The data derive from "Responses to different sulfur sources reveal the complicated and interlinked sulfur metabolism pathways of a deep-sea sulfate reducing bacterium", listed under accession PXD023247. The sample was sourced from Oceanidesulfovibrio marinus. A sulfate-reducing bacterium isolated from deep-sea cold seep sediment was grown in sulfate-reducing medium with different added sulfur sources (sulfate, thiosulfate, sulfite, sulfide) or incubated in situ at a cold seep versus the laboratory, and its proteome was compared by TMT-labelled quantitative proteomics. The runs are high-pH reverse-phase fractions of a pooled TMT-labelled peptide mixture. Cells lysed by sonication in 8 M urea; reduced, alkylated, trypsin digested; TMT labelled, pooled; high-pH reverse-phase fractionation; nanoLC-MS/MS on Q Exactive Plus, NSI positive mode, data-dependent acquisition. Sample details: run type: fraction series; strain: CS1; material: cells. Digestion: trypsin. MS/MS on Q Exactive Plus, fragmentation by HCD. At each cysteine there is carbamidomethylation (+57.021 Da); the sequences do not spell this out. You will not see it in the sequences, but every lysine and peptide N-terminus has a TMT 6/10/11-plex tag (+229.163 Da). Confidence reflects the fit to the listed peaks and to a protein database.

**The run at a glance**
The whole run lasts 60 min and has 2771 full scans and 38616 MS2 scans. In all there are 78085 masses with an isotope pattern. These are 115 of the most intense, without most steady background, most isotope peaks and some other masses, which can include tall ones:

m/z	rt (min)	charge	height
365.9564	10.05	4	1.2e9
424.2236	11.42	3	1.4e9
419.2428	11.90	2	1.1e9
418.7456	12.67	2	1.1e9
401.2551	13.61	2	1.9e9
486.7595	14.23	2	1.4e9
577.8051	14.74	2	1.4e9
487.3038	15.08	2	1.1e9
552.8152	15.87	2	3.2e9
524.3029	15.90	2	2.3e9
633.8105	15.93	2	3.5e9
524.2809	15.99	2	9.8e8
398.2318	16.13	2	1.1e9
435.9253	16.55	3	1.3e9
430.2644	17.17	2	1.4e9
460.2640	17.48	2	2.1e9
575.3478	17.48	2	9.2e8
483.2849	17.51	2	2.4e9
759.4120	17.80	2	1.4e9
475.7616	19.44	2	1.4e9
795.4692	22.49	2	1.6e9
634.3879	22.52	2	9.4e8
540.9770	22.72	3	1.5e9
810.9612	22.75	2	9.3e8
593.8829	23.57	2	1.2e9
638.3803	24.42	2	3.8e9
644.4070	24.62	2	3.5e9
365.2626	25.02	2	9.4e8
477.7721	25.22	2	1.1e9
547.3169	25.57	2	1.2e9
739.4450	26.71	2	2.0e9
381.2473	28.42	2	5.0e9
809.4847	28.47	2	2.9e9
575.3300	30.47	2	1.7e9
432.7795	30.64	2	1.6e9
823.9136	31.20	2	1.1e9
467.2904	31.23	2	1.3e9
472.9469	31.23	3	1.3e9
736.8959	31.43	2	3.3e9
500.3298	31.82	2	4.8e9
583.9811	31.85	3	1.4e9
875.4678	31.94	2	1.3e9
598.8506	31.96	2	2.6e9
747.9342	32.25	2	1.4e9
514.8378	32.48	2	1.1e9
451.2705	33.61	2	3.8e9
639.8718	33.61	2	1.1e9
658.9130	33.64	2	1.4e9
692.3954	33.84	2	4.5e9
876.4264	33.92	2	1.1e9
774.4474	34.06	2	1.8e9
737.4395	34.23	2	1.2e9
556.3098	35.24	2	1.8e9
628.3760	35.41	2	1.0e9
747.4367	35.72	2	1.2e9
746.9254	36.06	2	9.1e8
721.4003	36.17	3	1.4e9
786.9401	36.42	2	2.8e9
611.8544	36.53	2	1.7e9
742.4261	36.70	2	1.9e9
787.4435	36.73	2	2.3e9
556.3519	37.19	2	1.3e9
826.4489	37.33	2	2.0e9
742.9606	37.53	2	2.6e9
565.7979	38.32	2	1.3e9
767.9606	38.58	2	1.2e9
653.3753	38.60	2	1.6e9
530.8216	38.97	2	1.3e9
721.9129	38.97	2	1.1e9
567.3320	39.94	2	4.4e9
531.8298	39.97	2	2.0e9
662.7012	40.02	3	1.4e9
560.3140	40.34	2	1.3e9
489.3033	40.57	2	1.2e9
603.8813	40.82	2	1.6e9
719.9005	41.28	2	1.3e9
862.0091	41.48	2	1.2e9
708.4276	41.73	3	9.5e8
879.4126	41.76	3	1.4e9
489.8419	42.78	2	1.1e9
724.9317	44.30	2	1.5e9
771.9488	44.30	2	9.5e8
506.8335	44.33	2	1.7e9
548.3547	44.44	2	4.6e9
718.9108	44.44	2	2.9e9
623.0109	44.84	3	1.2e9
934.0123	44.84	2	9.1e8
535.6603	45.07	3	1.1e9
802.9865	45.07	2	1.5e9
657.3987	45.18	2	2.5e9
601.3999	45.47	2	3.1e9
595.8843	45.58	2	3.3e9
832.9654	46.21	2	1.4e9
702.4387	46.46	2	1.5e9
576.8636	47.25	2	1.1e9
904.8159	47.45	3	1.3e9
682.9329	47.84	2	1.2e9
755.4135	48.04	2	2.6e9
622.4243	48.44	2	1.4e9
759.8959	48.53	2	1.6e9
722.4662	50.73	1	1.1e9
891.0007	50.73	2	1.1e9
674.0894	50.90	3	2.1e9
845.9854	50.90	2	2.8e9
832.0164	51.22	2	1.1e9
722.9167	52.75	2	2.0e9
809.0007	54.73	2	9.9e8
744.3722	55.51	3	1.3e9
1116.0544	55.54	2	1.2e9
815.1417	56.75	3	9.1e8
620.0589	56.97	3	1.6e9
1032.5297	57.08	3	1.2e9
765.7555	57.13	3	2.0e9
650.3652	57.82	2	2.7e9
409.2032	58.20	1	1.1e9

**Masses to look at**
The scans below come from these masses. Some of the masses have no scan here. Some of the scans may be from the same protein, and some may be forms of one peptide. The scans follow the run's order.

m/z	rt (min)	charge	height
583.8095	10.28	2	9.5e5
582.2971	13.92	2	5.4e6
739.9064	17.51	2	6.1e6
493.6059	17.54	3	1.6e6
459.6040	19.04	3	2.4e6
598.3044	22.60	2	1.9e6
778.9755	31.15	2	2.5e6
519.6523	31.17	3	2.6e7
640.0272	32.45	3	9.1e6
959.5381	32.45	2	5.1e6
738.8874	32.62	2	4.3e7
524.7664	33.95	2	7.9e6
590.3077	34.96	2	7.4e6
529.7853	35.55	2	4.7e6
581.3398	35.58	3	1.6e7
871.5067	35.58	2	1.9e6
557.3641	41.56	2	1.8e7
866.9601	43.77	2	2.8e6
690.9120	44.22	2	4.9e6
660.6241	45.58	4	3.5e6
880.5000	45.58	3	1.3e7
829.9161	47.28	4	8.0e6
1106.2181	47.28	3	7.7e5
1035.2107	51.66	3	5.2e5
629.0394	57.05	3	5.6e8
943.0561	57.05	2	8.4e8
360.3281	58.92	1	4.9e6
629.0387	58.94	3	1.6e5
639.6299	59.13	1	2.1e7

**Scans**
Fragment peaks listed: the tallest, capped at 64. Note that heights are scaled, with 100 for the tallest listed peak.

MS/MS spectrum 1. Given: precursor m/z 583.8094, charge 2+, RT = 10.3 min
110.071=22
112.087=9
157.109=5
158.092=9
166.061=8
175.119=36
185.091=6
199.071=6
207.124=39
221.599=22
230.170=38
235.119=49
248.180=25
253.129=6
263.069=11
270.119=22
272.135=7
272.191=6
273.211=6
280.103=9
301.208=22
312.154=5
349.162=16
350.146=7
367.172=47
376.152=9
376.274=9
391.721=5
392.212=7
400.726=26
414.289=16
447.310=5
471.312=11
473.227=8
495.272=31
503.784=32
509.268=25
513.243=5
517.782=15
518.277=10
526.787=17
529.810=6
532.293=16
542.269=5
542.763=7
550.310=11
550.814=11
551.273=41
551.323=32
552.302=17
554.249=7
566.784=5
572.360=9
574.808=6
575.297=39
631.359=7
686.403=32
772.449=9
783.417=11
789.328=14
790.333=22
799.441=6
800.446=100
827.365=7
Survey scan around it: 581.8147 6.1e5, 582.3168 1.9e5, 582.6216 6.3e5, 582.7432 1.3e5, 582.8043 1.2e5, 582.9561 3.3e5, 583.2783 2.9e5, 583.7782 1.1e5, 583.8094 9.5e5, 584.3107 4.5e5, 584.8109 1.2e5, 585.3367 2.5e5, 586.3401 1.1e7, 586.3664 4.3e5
Assignments: 800.45 b6; 367.17 y3; 575.30 prec-NH3 2+; 230.17 intact tag; 686.40 b5; 509.27 b8-NH3 2+; 110.07 immonium H; 270.12 y2; 301.21 b1; 414.29 b2; 349.16 y3-H2O; 517.78 b8 2+; 783.42 b6-NH3; 471.31 b3; 772.45 a6; 572.36 b4; 350.15 y3-NH3; 574.81 prec-H2O 2+; 273.21 a1
Putative peptide: AIGTNNPHN
Posterior probability: 0.99
Source protein: Small ribosomal subunit protein uS5 (rpsE, A0A6P1ZFA3)

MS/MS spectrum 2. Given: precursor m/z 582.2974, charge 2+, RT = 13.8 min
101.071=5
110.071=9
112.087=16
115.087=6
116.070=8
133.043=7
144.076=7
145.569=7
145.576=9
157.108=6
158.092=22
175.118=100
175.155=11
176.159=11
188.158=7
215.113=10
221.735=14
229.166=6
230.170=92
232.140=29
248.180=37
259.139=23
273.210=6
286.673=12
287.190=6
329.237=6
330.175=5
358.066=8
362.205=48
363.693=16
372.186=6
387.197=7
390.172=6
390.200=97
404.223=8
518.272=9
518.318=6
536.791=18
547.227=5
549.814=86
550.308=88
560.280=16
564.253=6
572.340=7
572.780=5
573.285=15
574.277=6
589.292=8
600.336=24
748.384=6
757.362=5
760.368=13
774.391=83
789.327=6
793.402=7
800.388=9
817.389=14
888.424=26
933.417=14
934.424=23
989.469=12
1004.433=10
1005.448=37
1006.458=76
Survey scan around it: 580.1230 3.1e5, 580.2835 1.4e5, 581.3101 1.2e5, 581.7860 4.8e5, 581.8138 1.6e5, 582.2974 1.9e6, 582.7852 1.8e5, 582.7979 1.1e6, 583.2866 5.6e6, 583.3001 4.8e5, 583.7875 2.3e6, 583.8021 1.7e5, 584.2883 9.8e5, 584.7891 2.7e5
Assignments: 175.12 y1; 390.20 b1; 230.17 intact tag; 774.39 y7; 362.21 a1; 888.42 b6; 600.34 b3; 259.14 y2-NH3; 158.09 y1-NH3; 112.09 immonium R-NH3; 573.29 prec-H2O 2+; 817.39 b5; 760.37 b4; 989.47 b7; 404.22 y4; 387.20 y4-NH3; 572.34 a3; 133.04 immonium C(cam); 157.11 y1-H2O; 564.25 y5; 330.18 y3-NH3; 547.23 y5-NH3; 757.36 y7-NH3
Putative peptide: CPICGATR
Posterior probability: 0.99
Source protein: Rubredoxin (DQK91_03275, A0A6P1ZJ30)

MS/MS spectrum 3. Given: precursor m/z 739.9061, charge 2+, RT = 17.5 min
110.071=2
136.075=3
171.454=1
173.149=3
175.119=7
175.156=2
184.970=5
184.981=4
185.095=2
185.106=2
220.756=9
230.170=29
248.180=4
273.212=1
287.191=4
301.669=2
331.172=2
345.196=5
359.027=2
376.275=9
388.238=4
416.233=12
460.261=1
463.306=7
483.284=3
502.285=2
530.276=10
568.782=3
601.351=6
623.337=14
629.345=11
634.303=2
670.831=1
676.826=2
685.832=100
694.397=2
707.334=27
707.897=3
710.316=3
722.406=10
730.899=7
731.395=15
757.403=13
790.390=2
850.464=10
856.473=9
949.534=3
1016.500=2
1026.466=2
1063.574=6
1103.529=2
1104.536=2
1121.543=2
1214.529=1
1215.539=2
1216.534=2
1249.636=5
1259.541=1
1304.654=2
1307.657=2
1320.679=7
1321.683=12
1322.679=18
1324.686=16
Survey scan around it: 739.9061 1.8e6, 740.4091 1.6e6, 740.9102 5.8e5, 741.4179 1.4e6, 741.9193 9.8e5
Assignments: 230.17 intact tag; 731.40 prec-NH3 2+; 623.34 y3; 757.40 b5; 416.23 b2; 629.35 b4; 850.46 y5; 722.41 y4; 530.28 b3; 376.28 y1; 856.47 b6; 730.90 prec-H2O 2+; 463.31 y2; 1063.57 y7; 601.35 a4; 388.24 a2; 287.19 b1; 949.53 y6; 1016.50 b7; 502.29 a3; 1104.54 b8 isotope; 1103.53 b8
Putative peptide: GENVQVCSK
Posterior probability: 0.99
Source protein: Dihydroorotate dehydrogenase electron transfer subunit (DQK91_20005, A0A6P1ZAX2)

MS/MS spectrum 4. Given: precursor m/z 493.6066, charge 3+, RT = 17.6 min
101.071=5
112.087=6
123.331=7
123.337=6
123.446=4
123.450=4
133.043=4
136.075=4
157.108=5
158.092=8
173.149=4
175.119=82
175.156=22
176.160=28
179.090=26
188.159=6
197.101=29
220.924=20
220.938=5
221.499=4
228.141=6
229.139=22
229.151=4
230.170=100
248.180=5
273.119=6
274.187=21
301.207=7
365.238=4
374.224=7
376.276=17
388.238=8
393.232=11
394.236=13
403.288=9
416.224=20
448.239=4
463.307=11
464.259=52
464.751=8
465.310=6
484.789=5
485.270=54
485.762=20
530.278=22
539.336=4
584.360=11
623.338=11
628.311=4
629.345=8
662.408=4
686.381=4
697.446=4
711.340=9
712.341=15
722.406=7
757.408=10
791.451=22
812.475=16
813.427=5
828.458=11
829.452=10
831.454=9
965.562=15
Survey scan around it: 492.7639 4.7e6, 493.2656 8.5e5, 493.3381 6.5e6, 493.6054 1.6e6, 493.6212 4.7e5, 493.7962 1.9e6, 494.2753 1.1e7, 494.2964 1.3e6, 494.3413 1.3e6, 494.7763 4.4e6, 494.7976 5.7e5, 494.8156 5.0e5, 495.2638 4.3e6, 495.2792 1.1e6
Same neutral mass as scan 3, at another charge and at about the same time. Recurring here: scan 3's b3, b4, b5, y1, y2, y3 and y4.
Assignments: 230.17 intact tag; 530.28 b3; 376.28 y1; 623.34 y3; 463.31 y2; 757.41 b5; 629.35 b4; 388.24 a2; 722.41 y4; 101.07 immonium Q; 133.04 immonium C(cam)
Putative peptide: GENVQVCSK
Posterior probability: 0.90
Source protein: Dihydroorotate dehydrogenase electron transfer subunit (DQK91_20005, A0A6P1ZAX2)

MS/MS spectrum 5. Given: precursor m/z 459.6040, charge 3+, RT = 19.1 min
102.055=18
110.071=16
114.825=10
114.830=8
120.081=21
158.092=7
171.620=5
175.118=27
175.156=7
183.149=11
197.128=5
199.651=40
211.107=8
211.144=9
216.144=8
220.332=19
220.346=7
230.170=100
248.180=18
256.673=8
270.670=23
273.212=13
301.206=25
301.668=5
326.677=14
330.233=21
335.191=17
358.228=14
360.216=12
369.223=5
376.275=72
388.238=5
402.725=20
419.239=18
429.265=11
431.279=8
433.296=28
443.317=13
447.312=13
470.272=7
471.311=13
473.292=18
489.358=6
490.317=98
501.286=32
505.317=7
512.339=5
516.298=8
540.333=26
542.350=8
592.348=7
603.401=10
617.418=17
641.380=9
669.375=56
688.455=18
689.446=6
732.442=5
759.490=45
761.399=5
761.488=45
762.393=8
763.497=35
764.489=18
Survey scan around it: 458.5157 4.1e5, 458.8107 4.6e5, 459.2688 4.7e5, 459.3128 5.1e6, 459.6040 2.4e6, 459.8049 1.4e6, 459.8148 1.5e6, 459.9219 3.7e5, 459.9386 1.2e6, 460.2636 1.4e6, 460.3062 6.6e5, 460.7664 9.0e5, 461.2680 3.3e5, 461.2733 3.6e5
Assignments: -
Putative peptide: no reliable match

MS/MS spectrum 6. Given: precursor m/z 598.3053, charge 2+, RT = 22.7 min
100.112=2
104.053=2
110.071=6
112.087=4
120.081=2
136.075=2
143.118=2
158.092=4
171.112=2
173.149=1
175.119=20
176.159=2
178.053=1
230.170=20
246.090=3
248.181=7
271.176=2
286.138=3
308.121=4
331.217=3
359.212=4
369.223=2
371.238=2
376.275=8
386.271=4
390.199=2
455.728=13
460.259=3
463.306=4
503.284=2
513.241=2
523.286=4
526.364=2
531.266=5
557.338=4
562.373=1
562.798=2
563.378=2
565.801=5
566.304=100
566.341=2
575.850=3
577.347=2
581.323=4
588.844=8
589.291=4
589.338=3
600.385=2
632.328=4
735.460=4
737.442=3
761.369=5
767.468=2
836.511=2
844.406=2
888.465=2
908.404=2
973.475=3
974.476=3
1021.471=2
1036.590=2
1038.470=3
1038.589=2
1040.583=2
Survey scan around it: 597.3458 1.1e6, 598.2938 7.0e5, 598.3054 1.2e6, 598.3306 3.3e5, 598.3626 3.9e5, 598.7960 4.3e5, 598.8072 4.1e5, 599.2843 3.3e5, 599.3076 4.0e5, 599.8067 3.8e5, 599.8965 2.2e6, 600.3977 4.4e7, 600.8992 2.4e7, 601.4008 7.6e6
Assignments: 566.30 prec-CH4SO 2+; 175.12 y1; 230.17 intact tag; 761.37 b4; 632.33 b3; 158.09 y1-NH3; 112.09 immonium R-NH3; 844.41 b5-CH4SO; 371.24 y3-CH4SO; 390.20 b1; 503.28 b2; 104.05 immonium M; 271.18 y2-NH3; 908.40 b5
Putative peptide: CLEEM[Oxidation]LR
Posterior probability: 0.90
Source protein: PEP-CTERM-box response regulator transcription factor (prsR, A0A6P1ZAB5)

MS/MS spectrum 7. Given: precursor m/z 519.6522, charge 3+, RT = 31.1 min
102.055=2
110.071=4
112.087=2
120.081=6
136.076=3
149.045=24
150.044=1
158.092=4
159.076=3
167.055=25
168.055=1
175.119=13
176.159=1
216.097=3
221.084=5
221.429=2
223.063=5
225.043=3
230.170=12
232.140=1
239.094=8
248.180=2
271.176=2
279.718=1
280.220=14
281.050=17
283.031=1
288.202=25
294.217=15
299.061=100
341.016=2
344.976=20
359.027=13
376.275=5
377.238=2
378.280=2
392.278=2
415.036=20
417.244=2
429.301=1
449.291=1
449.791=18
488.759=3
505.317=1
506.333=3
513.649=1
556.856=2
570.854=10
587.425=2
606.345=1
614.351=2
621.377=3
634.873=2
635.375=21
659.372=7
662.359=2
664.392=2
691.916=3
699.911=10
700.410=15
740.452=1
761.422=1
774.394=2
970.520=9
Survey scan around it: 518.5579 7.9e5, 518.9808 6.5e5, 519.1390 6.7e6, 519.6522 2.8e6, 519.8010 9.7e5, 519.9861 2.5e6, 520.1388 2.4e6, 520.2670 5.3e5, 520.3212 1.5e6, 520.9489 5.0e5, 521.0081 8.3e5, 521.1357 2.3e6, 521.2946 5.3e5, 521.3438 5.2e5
Assignments: 288.20 y2; 635.38 b7 2+; 449.79 b4 2+; 294.22 b1 2+; 175.12 y1; 230.17 intact tag; 570.85 b6 2+; 970.52 y8; 659.37 y5; 158.09 y1-NH3; 506.33 b5 2+; 691.92 b8 2+; 774.39 y6; 417.24 y3; 587.43 b1; 102.06 immonium E; 271.18 y2-NH3; 112.09 immonium R-NH3; 392.28 b3 2+; 513.65 prec-H2O 3+
Putative peptide: KPVDLEELR
Posterior probability: 0.99
Source protein: PEP-CTERM-box response regulator transcription factor (prsR, A0A6P1ZAB5)

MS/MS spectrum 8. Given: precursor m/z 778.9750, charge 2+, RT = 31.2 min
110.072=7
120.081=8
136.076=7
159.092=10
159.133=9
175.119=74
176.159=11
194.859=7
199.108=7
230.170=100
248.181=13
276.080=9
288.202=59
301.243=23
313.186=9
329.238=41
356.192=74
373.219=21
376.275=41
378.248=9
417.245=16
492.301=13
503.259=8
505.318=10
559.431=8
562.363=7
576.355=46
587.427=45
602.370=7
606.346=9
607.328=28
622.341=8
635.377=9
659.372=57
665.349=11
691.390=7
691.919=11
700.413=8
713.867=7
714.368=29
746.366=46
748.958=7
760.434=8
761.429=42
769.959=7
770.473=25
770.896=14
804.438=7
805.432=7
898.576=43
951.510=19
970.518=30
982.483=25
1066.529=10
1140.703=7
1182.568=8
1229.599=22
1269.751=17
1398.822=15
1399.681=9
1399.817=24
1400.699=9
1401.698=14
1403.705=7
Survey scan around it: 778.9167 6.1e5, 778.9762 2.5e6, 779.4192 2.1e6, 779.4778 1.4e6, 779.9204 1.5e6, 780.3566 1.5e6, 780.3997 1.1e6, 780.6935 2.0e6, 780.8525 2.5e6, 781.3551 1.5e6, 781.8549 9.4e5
The same neutral mass as scan 7, in a different charge state and at about the same time. Shared peaks include that scan's b1, b7 2+, b8 2+, y1, y2, y3, y5 and y8.
Assignments: 230.17 intact tag; 175.12 y1; 288.20 y2; 659.37 y5; 587.43 b1; 898.58 b4; 970.52 y8; 1269.75 b7; 417.25 y3; 691.92 b8 2+; 635.38 b7 2+; 559.43 a1; 1140.70 b6
Putative peptide: KPVDLEELR
Posterior probability: 0.95
Source protein: PEP-CTERM-box response regulator transcription factor (prsR, A0A6P1ZAB5)

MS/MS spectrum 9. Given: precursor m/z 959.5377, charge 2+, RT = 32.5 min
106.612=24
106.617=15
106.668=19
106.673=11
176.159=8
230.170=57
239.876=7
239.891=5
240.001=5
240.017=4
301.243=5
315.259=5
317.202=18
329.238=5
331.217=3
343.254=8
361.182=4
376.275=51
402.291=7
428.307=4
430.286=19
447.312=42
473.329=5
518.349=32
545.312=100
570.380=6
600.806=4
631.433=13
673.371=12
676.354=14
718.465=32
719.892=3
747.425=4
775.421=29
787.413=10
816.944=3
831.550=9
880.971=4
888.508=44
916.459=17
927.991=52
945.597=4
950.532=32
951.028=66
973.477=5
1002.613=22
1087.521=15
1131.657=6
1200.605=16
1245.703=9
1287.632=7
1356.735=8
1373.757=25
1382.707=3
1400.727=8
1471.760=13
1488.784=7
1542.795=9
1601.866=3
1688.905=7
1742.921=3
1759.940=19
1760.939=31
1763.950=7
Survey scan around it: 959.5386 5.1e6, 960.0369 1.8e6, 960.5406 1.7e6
Assignments: 545.31 b3; 951.03 prec-NH3 2+; 230.17 intact tag; 376.28 y1; 447.31 y2; 718.47 y5; 518.35 y3; 950.53 prec-H2O 2+; 1373.76 y11; 1002.61 y8; 430.29 b2; 317.20 b1; 916.46 b6; 1200.61 b9; 1087.52 b8; 631.43 y4; 1471.76 b12; 673.37 b4; 787.41 b5; 1542.80 b13; 831.55 y6; 1245.70 y10; 1356.74 y11-NH3; 1400.73 b11; 1488.78 y12; 402.29 a2; 1287.63 b10; 1131.66 y9; 973.48 b7; 945.60 y7; 1382.71 b11-H2O; 1601.87 y13
Putative peptide: SLDQNEGNISLAAK
Posterior probability: 0.99
Source protein: PEP-CTERM-box response regulator transcription factor (prsR, A0A6P1ZAB5)

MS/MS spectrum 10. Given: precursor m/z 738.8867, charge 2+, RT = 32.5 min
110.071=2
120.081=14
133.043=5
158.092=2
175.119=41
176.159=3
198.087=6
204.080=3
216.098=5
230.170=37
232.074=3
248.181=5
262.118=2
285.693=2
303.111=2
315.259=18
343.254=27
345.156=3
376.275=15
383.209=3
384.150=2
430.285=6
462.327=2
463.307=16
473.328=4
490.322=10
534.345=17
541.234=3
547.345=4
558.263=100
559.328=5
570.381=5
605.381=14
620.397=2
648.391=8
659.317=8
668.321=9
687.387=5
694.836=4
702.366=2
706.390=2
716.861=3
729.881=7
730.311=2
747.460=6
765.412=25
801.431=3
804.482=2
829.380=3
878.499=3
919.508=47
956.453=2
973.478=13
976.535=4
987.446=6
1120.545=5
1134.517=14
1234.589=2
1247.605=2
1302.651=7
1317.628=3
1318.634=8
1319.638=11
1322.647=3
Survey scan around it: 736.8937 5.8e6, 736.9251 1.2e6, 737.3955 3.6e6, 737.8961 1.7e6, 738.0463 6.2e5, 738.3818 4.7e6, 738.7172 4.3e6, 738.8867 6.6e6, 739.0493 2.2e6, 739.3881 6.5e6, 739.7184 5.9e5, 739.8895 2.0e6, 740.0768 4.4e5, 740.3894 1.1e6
Assignments: 558.26 y5; 919.51 b7; 175.12 y1; 230.17 intact tag; 343.25 b1; 315.26 a1; 120.08 immonium F; 1134.52 y11; 490.32 b2; 648.39 b4; 729.88 prec-H2O 2+; 1302.65 b11; 747.46 b5; 987.45 y10; 976.54 b8; 547.35 b3; 541.23 y5-NH3; 829.38 y8; 730.31 y7; 620.40 a4; 158.09 y1-NH3; 384.15 DGPN internal; 462.33 a2; 804.48 b6
Putative peptide: IFGTVGDGPNDR
Posterior probability: 0.99
Source protein: Aldo/keto reductase (DQK91_21760, A0A6P1ZE48)

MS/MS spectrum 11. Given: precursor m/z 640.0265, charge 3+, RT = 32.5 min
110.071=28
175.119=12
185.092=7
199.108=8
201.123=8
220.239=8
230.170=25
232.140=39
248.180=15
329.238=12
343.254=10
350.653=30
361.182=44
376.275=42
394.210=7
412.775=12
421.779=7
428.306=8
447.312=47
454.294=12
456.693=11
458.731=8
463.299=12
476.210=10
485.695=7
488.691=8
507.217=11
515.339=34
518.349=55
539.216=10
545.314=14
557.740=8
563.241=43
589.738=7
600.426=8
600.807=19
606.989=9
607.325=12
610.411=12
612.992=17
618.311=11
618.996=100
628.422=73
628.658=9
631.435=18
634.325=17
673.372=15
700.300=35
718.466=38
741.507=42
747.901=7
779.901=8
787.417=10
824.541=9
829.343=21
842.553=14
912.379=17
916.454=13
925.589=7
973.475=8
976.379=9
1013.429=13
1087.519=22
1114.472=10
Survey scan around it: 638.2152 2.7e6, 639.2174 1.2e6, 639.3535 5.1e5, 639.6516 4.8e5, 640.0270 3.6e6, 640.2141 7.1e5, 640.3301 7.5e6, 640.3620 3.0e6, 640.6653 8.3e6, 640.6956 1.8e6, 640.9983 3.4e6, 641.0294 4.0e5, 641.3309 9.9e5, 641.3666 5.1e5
Same neutral mass as scan 9, at another charge and at about the same time. Shared peaks include scan 9's b6, b7, b8, y1, y2, y3, y4 and y5.
Assignments: 518.35 y3; 447.31 y2; 376.28 y1; 718.47 y5; 230.17 intact tag; 1087.52 b8; 631.44 y4; 673.37 b4; 545.31 b3; 916.45 b6; 787.42 b5; 973.48 b7
Putative peptide: SLDQNEGNISLAAK
Posterior probability: 0.99
Source protein: PEP-CTERM-box response regulator transcription factor (prsR, A0A6P1ZAB5)
Probably co-isolated: VVSILTTM[Oxidation]EHSDEGR [z=3] - 175.12 y1; 232.14 y2; 361.18 y3; 428.31 b2; 476.21 y4; 515.34 b3; 563.24 y5; 628.42 b4; 700.30 y6; 741.51 b5; 829.34 y7; 842.55 b6; 976.38 y8

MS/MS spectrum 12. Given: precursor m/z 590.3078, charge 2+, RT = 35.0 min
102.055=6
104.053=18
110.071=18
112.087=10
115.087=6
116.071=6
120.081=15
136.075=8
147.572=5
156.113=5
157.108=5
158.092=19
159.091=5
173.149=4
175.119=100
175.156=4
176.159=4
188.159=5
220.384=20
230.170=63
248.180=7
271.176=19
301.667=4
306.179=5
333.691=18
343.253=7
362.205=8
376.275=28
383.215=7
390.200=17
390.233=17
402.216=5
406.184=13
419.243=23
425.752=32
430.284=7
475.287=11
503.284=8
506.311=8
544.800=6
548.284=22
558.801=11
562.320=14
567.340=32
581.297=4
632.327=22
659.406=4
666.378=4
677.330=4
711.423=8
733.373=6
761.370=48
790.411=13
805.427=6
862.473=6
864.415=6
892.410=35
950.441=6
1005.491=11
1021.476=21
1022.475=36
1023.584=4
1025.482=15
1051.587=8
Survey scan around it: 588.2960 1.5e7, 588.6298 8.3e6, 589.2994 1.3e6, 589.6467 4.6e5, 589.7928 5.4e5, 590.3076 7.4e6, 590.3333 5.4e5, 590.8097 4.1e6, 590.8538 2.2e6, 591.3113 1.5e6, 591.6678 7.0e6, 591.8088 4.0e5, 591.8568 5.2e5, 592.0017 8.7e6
Relative to scan 6, this peptide measures about 15.99 Da lighter. Shared peaks include that scan's b1, b2, b3, b4 and y1. Moved by the same mass: scan 6's b5 to 892.41.
Assignments: 175.12 y1; 230.17 intact tag; 761.37 b4; 892.41 b5; 419.24 y3; 632.33 b3; 548.28 y4; 158.09 y1-NH3; 271.18 y2-NH3; 104.05 immonium M; 390.20 b1; 790.41 y6; 475.29 a2; 1005.49 b6; 112.09 immonium R-NH3; 362.21 a1; 503.28 b2; 102.06 immonium E; 733.37 a4; 864.42 a5; 157.11 y1-H2O; 402.22 y3-NH3; 677.33 y5; 581.30 prec-H2O 2+
Putative peptide: CLEEMLR
Posterior probability: 0.99
Source protein: PEP-CTERM-box response regulator transcription factor (prsR, A0A6P1ZAB5)

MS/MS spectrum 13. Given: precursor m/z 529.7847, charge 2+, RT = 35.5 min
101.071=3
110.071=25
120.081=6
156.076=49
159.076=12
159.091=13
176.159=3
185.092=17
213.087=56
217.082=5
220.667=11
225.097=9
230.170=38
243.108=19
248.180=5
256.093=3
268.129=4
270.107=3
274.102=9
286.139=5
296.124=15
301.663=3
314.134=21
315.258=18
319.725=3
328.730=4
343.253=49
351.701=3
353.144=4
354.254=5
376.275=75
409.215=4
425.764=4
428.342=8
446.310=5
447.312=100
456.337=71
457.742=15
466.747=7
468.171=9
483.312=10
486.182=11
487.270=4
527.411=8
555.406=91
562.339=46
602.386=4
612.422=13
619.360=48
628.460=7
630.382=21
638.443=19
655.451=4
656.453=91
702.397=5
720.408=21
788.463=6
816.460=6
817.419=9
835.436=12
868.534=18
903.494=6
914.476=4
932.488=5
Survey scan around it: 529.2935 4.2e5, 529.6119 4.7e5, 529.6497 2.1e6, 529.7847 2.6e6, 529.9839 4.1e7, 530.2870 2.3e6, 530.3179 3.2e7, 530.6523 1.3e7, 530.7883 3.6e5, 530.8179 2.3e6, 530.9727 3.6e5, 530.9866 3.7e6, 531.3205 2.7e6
Assignments: 156.08 y1; 230.17 intact tag; 110.07 immonium H; 630.38 b4; 243.11 y2; 159.09 immonium W; 483.31 b3; 225.10 y2-H2O; 816.46 b5; 120.08 immonium F; 903.49 b6; 788.46 a5; 602.39 a4
Putative peptide: GPVFWSH
Posterior probability: 0.45
Source protein: Dihydroorotate dehydrogenase electron transfer subunit (DQK91_20005, A0A6P1ZAX2), if the peptide is right

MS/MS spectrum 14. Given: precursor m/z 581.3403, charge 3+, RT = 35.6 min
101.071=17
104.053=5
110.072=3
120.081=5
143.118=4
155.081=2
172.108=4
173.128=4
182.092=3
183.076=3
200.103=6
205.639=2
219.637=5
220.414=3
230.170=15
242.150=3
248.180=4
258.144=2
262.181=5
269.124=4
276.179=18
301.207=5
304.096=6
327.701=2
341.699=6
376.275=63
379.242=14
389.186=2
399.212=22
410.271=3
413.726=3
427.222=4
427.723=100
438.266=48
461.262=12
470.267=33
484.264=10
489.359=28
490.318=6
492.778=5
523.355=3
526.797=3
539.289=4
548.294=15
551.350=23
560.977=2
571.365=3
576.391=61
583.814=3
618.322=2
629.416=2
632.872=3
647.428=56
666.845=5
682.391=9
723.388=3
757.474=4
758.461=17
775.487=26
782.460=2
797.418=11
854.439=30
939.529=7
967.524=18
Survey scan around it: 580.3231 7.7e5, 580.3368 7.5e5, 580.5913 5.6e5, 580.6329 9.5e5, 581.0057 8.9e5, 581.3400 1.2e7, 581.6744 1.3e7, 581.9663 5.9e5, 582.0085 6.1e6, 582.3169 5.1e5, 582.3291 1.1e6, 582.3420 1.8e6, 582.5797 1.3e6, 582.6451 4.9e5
Assignments: 427.72 b6 2+; 376.28 y1; 576.39 y3; 647.43 y4; 438.27 b2; 854.44 b6; 489.36 y2; 775.49 y5; 551.35 b3; 399.21 b5 2+; 967.52 b7; 276.18 b3 2+; 101.07 immonium Q; 758.46 y5-NH3; 230.17 intact tag; 548.29 b8 2+; 379.24 y5-H2O 2+; 797.42 b5; 484.26 b7 2+; 682.39 b4; 939.53 a7; 200.10 QA internal; 341.70 b4 2+; 304.10 MDG internal; 104.05 immonium M; 301.21 b1; 219.64 b2 2+; 757.47 y5-H2O; 539.29 b8-H2O 2+; 172.11 QA-CO internal; 583.81 b9 2+; 242.15 IQ internal; 110.07 immonium H; 410.27 a2; 523.36 a3; 629.42 y4-H2O; 618.32 b10-H2O 2+
Putative peptide: AHIMDGIQASLK
Posterior probability: 0.99
Source protein: Aldo/keto reductase (DQK91_21760, A0A6P1ZE48)

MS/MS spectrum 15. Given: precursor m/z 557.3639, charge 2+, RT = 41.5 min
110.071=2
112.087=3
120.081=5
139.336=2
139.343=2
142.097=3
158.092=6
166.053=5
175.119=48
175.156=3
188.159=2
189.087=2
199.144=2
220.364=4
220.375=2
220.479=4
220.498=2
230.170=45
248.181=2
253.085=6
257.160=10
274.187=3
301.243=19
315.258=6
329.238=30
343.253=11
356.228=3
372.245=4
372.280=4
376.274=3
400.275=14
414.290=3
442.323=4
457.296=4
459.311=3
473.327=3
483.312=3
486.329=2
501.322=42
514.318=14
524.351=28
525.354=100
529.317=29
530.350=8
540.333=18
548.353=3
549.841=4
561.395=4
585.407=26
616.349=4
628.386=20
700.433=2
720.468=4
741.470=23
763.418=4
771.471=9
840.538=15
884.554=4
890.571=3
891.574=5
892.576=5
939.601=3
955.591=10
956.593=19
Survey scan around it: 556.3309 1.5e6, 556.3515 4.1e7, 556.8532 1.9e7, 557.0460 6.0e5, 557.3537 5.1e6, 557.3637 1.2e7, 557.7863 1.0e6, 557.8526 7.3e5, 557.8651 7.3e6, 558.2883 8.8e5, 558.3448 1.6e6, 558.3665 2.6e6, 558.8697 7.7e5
Assignments: 175.12 y1; 230.17 intact tag; 501.32 a3; 529.32 b3; 585.41 y5; 741.47 b5; 628.39 b4; 840.54 b6; 343.25 b1; 257.16 y2-NH3; 771.47 y7; 315.26 a1; 158.09 y1-NH3; 939.60 b7; 356.23 y3-NH3; 414.29 b2; 112.09 immonium R-NH3; 548.35 prec-H2O 2+; 274.19 y2; 700.43 y6
Putative peptide: LADVIVVR
Posterior probability: 0.99
Source protein: Amino acid ABC transporter substrate-binding protein (E8L03_01745, A0ABX6NAW2)

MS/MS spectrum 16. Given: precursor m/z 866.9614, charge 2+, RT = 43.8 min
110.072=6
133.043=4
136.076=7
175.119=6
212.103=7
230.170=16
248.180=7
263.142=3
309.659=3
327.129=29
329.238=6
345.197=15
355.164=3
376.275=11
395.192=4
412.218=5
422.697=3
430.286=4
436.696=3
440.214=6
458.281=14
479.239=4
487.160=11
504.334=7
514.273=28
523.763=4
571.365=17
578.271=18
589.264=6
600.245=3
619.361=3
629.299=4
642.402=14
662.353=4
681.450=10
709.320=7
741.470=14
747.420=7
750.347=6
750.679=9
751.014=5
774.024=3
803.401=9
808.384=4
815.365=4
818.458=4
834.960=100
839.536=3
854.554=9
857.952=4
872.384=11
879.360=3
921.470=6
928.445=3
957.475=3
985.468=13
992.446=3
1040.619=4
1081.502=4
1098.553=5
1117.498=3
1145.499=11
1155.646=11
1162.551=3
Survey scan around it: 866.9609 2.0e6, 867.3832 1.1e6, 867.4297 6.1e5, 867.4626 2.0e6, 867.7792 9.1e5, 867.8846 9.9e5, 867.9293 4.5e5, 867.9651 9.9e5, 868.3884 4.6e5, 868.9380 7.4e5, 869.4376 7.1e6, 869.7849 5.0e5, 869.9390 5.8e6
Assignments: -
Putative peptide: no reliable match

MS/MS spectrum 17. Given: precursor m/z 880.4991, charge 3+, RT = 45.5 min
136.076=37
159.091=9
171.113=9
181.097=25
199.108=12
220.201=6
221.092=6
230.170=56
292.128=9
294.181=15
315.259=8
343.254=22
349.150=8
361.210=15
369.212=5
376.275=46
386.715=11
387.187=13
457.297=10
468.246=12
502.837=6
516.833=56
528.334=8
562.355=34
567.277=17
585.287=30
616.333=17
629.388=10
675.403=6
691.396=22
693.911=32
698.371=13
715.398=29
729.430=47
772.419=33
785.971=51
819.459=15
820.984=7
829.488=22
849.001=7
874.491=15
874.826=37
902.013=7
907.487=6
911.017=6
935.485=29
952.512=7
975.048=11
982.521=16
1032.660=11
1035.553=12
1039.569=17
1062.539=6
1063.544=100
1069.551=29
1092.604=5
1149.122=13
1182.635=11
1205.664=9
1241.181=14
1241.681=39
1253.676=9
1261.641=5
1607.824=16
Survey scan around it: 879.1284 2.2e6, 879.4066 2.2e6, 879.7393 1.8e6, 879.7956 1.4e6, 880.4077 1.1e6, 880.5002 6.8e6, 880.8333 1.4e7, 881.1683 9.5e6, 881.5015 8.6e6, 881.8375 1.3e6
Assignments: 230.17 intact tag; 516.83 b5 2+; 785.97 b10 2+; 729.43 b9 2+; 376.28 y1; 136.08 immonium Y; 874.83 prec-NH3 3+; 562.36 y2; 693.91 b8 2+; 1069.55 y6; 691.40 y3; 829.49 b11 2+; 343.25 b1; 1039.57 b14 2+; 982.52 y5; 1607.82 y11; 819.46 y4; 874.49 prec-H2O 3+; 1149.12 y15 2+; 1032.66 b5; 1182.64 y7; 975.05 b13 2+; 629.39 b7 2+; 457.30 b2; 159.09 immonium W; 292.13 YQ internal; 1253.68 y8; 528.33 b3; 315.26 a1; 902.01 b12-H2O 2+; 675.40 b4; 911.02 b12 2+
Putative peptide: LNAFKPQEAISYQEWK
Posterior probability: 0.99
Source protein: Sulfide/dihydroorotate dehydrogenase-like FAD/NAD-binding protein (DQK91_19930, A0A6P1ZEJ7)

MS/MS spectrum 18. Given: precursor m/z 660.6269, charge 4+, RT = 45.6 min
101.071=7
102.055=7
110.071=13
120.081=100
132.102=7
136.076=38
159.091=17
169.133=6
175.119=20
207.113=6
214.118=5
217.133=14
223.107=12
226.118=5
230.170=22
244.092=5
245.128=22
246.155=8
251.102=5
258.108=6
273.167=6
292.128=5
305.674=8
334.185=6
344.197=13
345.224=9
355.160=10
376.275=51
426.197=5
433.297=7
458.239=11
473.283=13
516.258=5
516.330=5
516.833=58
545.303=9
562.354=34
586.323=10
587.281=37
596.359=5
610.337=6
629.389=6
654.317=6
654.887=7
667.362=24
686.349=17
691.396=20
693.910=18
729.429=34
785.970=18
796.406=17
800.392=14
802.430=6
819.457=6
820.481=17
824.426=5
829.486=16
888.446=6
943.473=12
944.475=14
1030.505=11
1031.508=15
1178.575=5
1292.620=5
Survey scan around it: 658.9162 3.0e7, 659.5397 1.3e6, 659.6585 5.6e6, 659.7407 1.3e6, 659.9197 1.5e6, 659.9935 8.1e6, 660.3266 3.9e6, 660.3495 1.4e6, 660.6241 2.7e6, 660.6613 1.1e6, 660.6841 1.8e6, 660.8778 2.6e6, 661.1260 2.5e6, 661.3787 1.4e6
Same neutral mass as scan 17, at another charge and at about the same time. Recurring here: that scan's b8 2+, b9 2+, b10 2+, b11 2+, y1, y2, y3 and y4.
Assignments: 120.08 immonium F; 516.83 b5 2+; 376.28 y1; 136.08 immonium Y; 729.43 b9 2+; 562.35 y2; 230.17 intact tag; 691.40 y3; 693.91 b8 2+; 785.97 b10 2+; 159.09 immonium W; 820.48 b11-H2O 2+; 829.49 b11 2+; 223.11 SY-CO internal; 355.16 PQE internal; 101.07 immonium Q; 102.06 immonium E; 258.11 QE internal; 802.43 y4-NH3; 273.17 y2-NH3 2+; 629.39 b7 2+; 819.46 y4; 426.20 PQEA internal; 292.13 YQ internal; 251.10 SY internal; 226.12 PQ internal
Putative peptide: LNAFKPQEAISYQEWK
Posterior probability: 0.99
Source protein: Sulfide/dihydroorotate dehydrogenase-like FAD/NAD-binding protein (DQK91_19930, A0A6P1ZEJ7)

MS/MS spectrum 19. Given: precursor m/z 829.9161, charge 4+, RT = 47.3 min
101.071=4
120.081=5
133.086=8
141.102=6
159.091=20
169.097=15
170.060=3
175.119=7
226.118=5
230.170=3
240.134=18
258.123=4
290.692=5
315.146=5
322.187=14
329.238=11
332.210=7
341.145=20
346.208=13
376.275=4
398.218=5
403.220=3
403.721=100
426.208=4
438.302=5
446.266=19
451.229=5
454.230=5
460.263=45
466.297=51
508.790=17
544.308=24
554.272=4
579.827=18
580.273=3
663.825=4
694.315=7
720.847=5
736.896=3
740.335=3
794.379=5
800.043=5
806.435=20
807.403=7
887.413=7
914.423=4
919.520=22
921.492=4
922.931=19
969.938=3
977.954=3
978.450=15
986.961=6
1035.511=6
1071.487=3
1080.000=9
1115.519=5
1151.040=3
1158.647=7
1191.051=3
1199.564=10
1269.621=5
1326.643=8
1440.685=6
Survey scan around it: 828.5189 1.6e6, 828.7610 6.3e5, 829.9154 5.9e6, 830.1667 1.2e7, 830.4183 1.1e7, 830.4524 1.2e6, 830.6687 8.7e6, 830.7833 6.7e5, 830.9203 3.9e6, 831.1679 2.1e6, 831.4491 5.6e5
Assignments: 403.72 b5 2+; 466.30 b2; 460.26 b6 2+; 544.31 b8 2+; 919.52 b6; 159.09 immonium W; 806.44 b5; 341.15 PQD internal; 922.93 y16 2+; 579.83 b9 2+; 240.13 PAA internal; 508.79 b7 2+; 169.10 PA internal; 978.45 y17-NH3 2+; 322.19 y2; 346.21 b4 2+; 329.24 b1; 1199.56 y21 2+; 1080.00 y18 2+; 1326.64 y11; 887.41 y15 2+; 1158.65 b9; 175.12 y1; 694.32 y5; 807.40 y6; 141.10 PA-CO internal; 1035.51 y8; 986.96 y17 2+; 1440.69 y12; 454.23 PQDL internal; 794.38 y13 2+; 800.04 y21 3+; 315.15 WQ internal; 1115.52 y19 2+; 720.85 y12 2+; 438.30 a2; 226.12 y3 2+; 1269.62 y10; 120.08 immonium F; 451.23 y3; 914.42 y16-NH3 2+; 258.12 AW internal; 663.83 y11 2+; 101.07 immonium Q; 554.27 PAAWQ internal; 1191.05 y21-NH3 2+; 736.90 b11 2+; 580.27 y4; 977.95 y17-H2O 2+; 1151.04 y20 2+; 1071.49 y18-NH3 2+; 230.17 intact tag
Putative peptide: VHPQDLPAAWQADAFNGPHDILNEEFR
Posterior probability: 0.99
Source protein: histidine kinase (E8L03_20030, A0ABX6NLE9)

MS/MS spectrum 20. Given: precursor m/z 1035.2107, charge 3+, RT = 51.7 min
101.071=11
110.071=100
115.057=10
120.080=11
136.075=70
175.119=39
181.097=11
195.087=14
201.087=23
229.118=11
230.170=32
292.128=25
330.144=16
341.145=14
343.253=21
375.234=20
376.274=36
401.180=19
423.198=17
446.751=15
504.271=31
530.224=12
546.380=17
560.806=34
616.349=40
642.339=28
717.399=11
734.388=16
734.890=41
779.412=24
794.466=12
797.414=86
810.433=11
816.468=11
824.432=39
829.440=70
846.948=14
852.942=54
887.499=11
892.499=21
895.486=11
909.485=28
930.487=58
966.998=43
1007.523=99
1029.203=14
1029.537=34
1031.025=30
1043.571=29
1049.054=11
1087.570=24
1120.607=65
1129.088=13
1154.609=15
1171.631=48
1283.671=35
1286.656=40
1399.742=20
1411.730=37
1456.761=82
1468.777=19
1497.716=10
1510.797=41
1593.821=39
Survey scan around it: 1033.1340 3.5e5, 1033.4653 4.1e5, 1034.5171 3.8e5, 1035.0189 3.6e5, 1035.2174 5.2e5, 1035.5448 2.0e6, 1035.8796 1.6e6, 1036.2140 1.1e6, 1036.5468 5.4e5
Assignments: 110.07 immonium H; 1007.52 b7; 797.41 y14 2+; 1456.76 y13; 829.44 y7; 136.08 immonium Y; 1120.61 b8; 930.49 y8; 852.94 b13 2+; 1171.63 y10; 967.00 b15 2+; 1510.80 b11; 616.35 b4; 1286.66 y11; 824.43 b12 2+; 175.12 y1; 1593.82 y14; 1411.73 b10; 1283.67 b9; 1029.54 prec-NH3 3+; 230.17 intact tag; 1031.03 b16 2+; 1043.57 y9; 909.49 b14 2+; 292.13 YQ internal; 779.41 b5; 1087.57 b17 2+; 343.25 b1; 892.50 b6; 1399.74 y12; 375.23 y3; 423.20 HGLD internal; 1154.61 y10-NH3; 195.09 HG internal; 846.95 y15 2+; 1029.20 prec-H2O 3+; 1129.09 b18-H2O 2+; 1049.05 y18 2+; 101.07 immonium Q; 229.12 ID internal
Putative peptide: LGTDYIDLYQVHGLDQITPVEETVR
Posterior probability: 0.99
Source protein: Aldo/keto reductase (DQK91_21760, A0A6P1ZE48)

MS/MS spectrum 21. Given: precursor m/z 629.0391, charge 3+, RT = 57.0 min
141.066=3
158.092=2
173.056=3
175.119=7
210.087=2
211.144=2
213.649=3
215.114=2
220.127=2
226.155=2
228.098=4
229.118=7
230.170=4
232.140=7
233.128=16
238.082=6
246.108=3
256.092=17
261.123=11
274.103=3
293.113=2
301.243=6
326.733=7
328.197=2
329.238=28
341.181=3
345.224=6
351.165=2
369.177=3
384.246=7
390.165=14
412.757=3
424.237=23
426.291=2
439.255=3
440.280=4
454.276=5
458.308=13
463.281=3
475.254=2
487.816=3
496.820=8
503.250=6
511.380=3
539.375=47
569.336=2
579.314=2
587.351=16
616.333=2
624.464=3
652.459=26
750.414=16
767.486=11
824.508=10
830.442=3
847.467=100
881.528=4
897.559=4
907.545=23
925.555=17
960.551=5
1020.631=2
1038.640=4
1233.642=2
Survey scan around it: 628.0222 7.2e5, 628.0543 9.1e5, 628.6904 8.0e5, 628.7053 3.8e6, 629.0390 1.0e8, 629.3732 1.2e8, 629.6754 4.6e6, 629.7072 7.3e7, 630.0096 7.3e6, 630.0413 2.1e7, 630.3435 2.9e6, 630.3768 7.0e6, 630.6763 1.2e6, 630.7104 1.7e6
Assignments: 847.47 y7; 539.38 b3; 329.24 b1; 652.46 b4; 907.55 b7-H2O; 424.24 y7 2+; 256.09 DGT-H2O internal; 925.56 b7; 587.35 y5; 233.13 PY-CO internal; 750.41 y6; 390.17 PYE internal; 458.31 y4; 767.49 b5; 261.12 PY internal; 824.51 b6; 232.14 y2; 229.12 ID internal; 175.12 y1; 503.25 LPYE internal; 345.22 y3; 301.24 a1; 960.55 y8; 1038.64 b8; 230.17 intact tag; 897.56 a7; 439.26 PLID internal; 511.38 a3; 274.10 DGT internal; 624.46 a4; 830.44 y7-NH3; 173.06 DG internal; 1020.63 b8-H2O; 328.20 y3-NH3; 211.14 PL internal; 569.34 y5-H2O; 426.29 b2; 475.25 TLPY internal; 616.33 PYEIL internal; 293.11 YE internal; 158.09 y1-NH3; 215.11 y2-NH3; 1233.64 y11
Putative peptide: VPLIDGTLPYEILGR
Posterior probability: 0.99
Source protein: Small ribosomal subunit protein uS5 (rpsE, A0A6P1ZFA3)

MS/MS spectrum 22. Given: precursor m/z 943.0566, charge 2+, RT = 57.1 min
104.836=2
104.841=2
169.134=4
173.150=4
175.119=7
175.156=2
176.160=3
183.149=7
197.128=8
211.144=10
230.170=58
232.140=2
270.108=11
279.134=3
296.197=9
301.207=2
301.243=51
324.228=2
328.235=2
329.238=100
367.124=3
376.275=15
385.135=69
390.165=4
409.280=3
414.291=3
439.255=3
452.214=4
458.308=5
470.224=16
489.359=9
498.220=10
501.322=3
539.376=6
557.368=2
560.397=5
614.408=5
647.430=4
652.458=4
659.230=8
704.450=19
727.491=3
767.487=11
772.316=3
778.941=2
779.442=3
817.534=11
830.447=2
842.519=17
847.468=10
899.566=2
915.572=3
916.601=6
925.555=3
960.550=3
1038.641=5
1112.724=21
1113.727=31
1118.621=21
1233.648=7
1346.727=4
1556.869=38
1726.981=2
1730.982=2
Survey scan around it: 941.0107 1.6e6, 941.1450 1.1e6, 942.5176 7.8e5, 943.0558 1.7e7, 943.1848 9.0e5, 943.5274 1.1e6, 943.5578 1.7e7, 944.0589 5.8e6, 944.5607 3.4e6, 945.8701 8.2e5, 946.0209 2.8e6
Same neutral mass as scan 21, at another charge and at about the same time. The peaks in common include scan 21's b7, b8, y1, y2, y4, y7, y8 and y11.
Assignments: 329.24 b1; 230.17 intact tag; 301.24 a1; 1556.87 y14; 1118.62 y10; 767.49 b5; 847.47 y7; 211.14 PL internal; 183.15 PL-CO internal; 175.12 y1; 1233.65 y11; 539.38 b3; 1038.64 b8; 458.31 y4; 652.46 b4; 390.17 PYE internal; 1346.73 y12; 960.55 y8; 439.26 PLID internal; 925.56 b7; 779.44 y14 2+ isotope; 232.14 y2; 324.23 PLI internal; 778.94 y14 2+; 830.45 y7-NH3
Putative peptide: VPLIDGTLPYEILGR
Posterior probability: 0.99
Source protein: Small ribosomal subunit protein uS5 (rpsE, A0A6P1ZFA3)

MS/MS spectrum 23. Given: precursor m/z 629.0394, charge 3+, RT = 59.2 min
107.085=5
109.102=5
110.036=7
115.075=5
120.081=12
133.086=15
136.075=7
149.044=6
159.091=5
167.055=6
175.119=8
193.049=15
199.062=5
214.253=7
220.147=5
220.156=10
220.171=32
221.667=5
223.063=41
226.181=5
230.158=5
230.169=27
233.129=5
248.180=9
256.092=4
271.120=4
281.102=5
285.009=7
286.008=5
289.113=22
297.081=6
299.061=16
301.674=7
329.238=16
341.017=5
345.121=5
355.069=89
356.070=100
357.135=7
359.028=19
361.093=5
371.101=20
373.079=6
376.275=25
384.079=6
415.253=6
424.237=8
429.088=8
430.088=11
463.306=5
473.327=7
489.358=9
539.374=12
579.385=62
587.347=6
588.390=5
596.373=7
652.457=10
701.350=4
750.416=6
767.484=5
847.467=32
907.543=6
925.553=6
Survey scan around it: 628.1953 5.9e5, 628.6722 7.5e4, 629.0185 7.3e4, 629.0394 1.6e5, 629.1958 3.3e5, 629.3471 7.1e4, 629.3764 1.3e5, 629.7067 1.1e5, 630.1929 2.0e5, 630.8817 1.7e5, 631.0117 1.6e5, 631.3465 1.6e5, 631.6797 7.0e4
The same precursor as scan 21, but 2 min later. Shared peaks include scan 21's b4, b5, b7, y1, y5, y6, y7 and y7 2+.
Assignments: 847.47 y7; 230.17 intact tag; 329.24 b1; 539.37 b3; 652.46 b4; 424.24 y7 2+; 175.12 y1; 136.08 immonium Y; 587.35 y5; 907.54 b7-H2O; 925.55 b7; 750.42 y6; 767.48 b5
Putative peptide: VPLIDGTLPYEILGR
Posterior probability: 0.90
Source protein: Small ribosomal subunit protein uS5 (rpsE, A0A6P1ZFA3)

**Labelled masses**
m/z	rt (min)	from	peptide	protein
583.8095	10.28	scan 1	AIGTNNPHN	rpsE
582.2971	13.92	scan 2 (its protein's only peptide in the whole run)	CPICGATR	Rubredoxin (A0A6P1ZJ30) (rests on one peptide)
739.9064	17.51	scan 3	GENVQVCSK	Dihydroorotate dehydrogenase electron transfer subunit (A0A6P1ZAX2)
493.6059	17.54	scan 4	GENVQVCSK	Dihydroorotate dehydrogenase electron transfer subunit (A0A6P1ZAX2)
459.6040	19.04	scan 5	unknown	-
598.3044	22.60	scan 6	CLEEM[Oxidation]LR	prsR
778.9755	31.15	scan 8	KPVDLEELR	prsR
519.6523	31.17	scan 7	KPVDLEELR	prsR
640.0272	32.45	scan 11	SLDQNEGNISLAAK	prsR
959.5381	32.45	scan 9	SLDQNEGNISLAAK	prsR
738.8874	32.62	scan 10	IFGTVGDGPNDR	Aldo/keto reductase (A0A6P1ZE48)
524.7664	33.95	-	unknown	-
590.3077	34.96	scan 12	CLEEMLR	prsR
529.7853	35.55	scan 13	GPVFWSH (only a guess)	Dihydroorotate dehydrogenase electron transfer subunit (A0A6P1ZAX2), if the peptide is right
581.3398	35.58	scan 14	AHIMDGIQASLK	Aldo/keto reductase (A0A6P1ZE48)
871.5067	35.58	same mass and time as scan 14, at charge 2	AHIMDGIQASLK	Aldo/keto reductase (A0A6P1ZE48)
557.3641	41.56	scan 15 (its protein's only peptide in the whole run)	LADVIVVR	Amino acid ABC transporter substrate-binding protein (A0ABX6NAW2) (rests on one peptide)
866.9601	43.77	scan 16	unknown	-
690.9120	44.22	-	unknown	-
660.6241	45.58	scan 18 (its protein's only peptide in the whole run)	LNAFKPQEAISYQEWK	Sulfide/dihydroorotate dehydrogenase-like FAD/NAD-binding protein (A0A6P1ZEJ7) (rests on one peptide)
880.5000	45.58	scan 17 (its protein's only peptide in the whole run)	LNAFKPQEAISYQEWK	Sulfide/dihydroorotate dehydrogenase-like FAD/NAD-binding protein (A0A6P1ZEJ7) (rests on one peptide)
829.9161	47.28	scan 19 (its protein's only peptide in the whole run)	VHPQDLPAAWQADAFNGPHDILNEEFR	histidine kinase (A0ABX6NLE9) (rests on one peptide)
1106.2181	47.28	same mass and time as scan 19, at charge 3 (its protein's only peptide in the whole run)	VHPQDLPAAWQADAFNGPHDILNEEFR	histidine kinase (A0ABX6NLE9) (rests on one peptide)
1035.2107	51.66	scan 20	LGTDYIDLYQVHGLDQITPVEETVR	Aldo/keto reductase (A0A6P1ZE48)
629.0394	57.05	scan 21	VPLIDGTLPYEILGR	rpsE
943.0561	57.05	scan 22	VPLIDGTLPYEILGR	rpsE
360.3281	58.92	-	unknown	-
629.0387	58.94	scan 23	VPLIDGTLPYEILGR	rpsE
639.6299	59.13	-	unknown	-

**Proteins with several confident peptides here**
- Scans 1, 21, 22 and 23: 2 peptides of Small ribosomal subunit protein uS5 (rpsE, A0A6P1ZFA3). These scans cover residues 71-85 and 124-132 of its 163 residues.
- Scans 6, 7, 8, 9, 11 and 12: 3 peptides of PEP-CTERM-box response regulator transcription factor (prsR, A0A6P1ZAB5). These scans cover residues 72-78, 111-119 and 424-437 of its 458 residues.
- Scans 10, 14 and 20: 3 peptides of Aldo/keto reductase (DQK91_21760, A0A6P1ZE48). These scans cover residues 90-101, 106-117 and 119-143 of its 336 residues.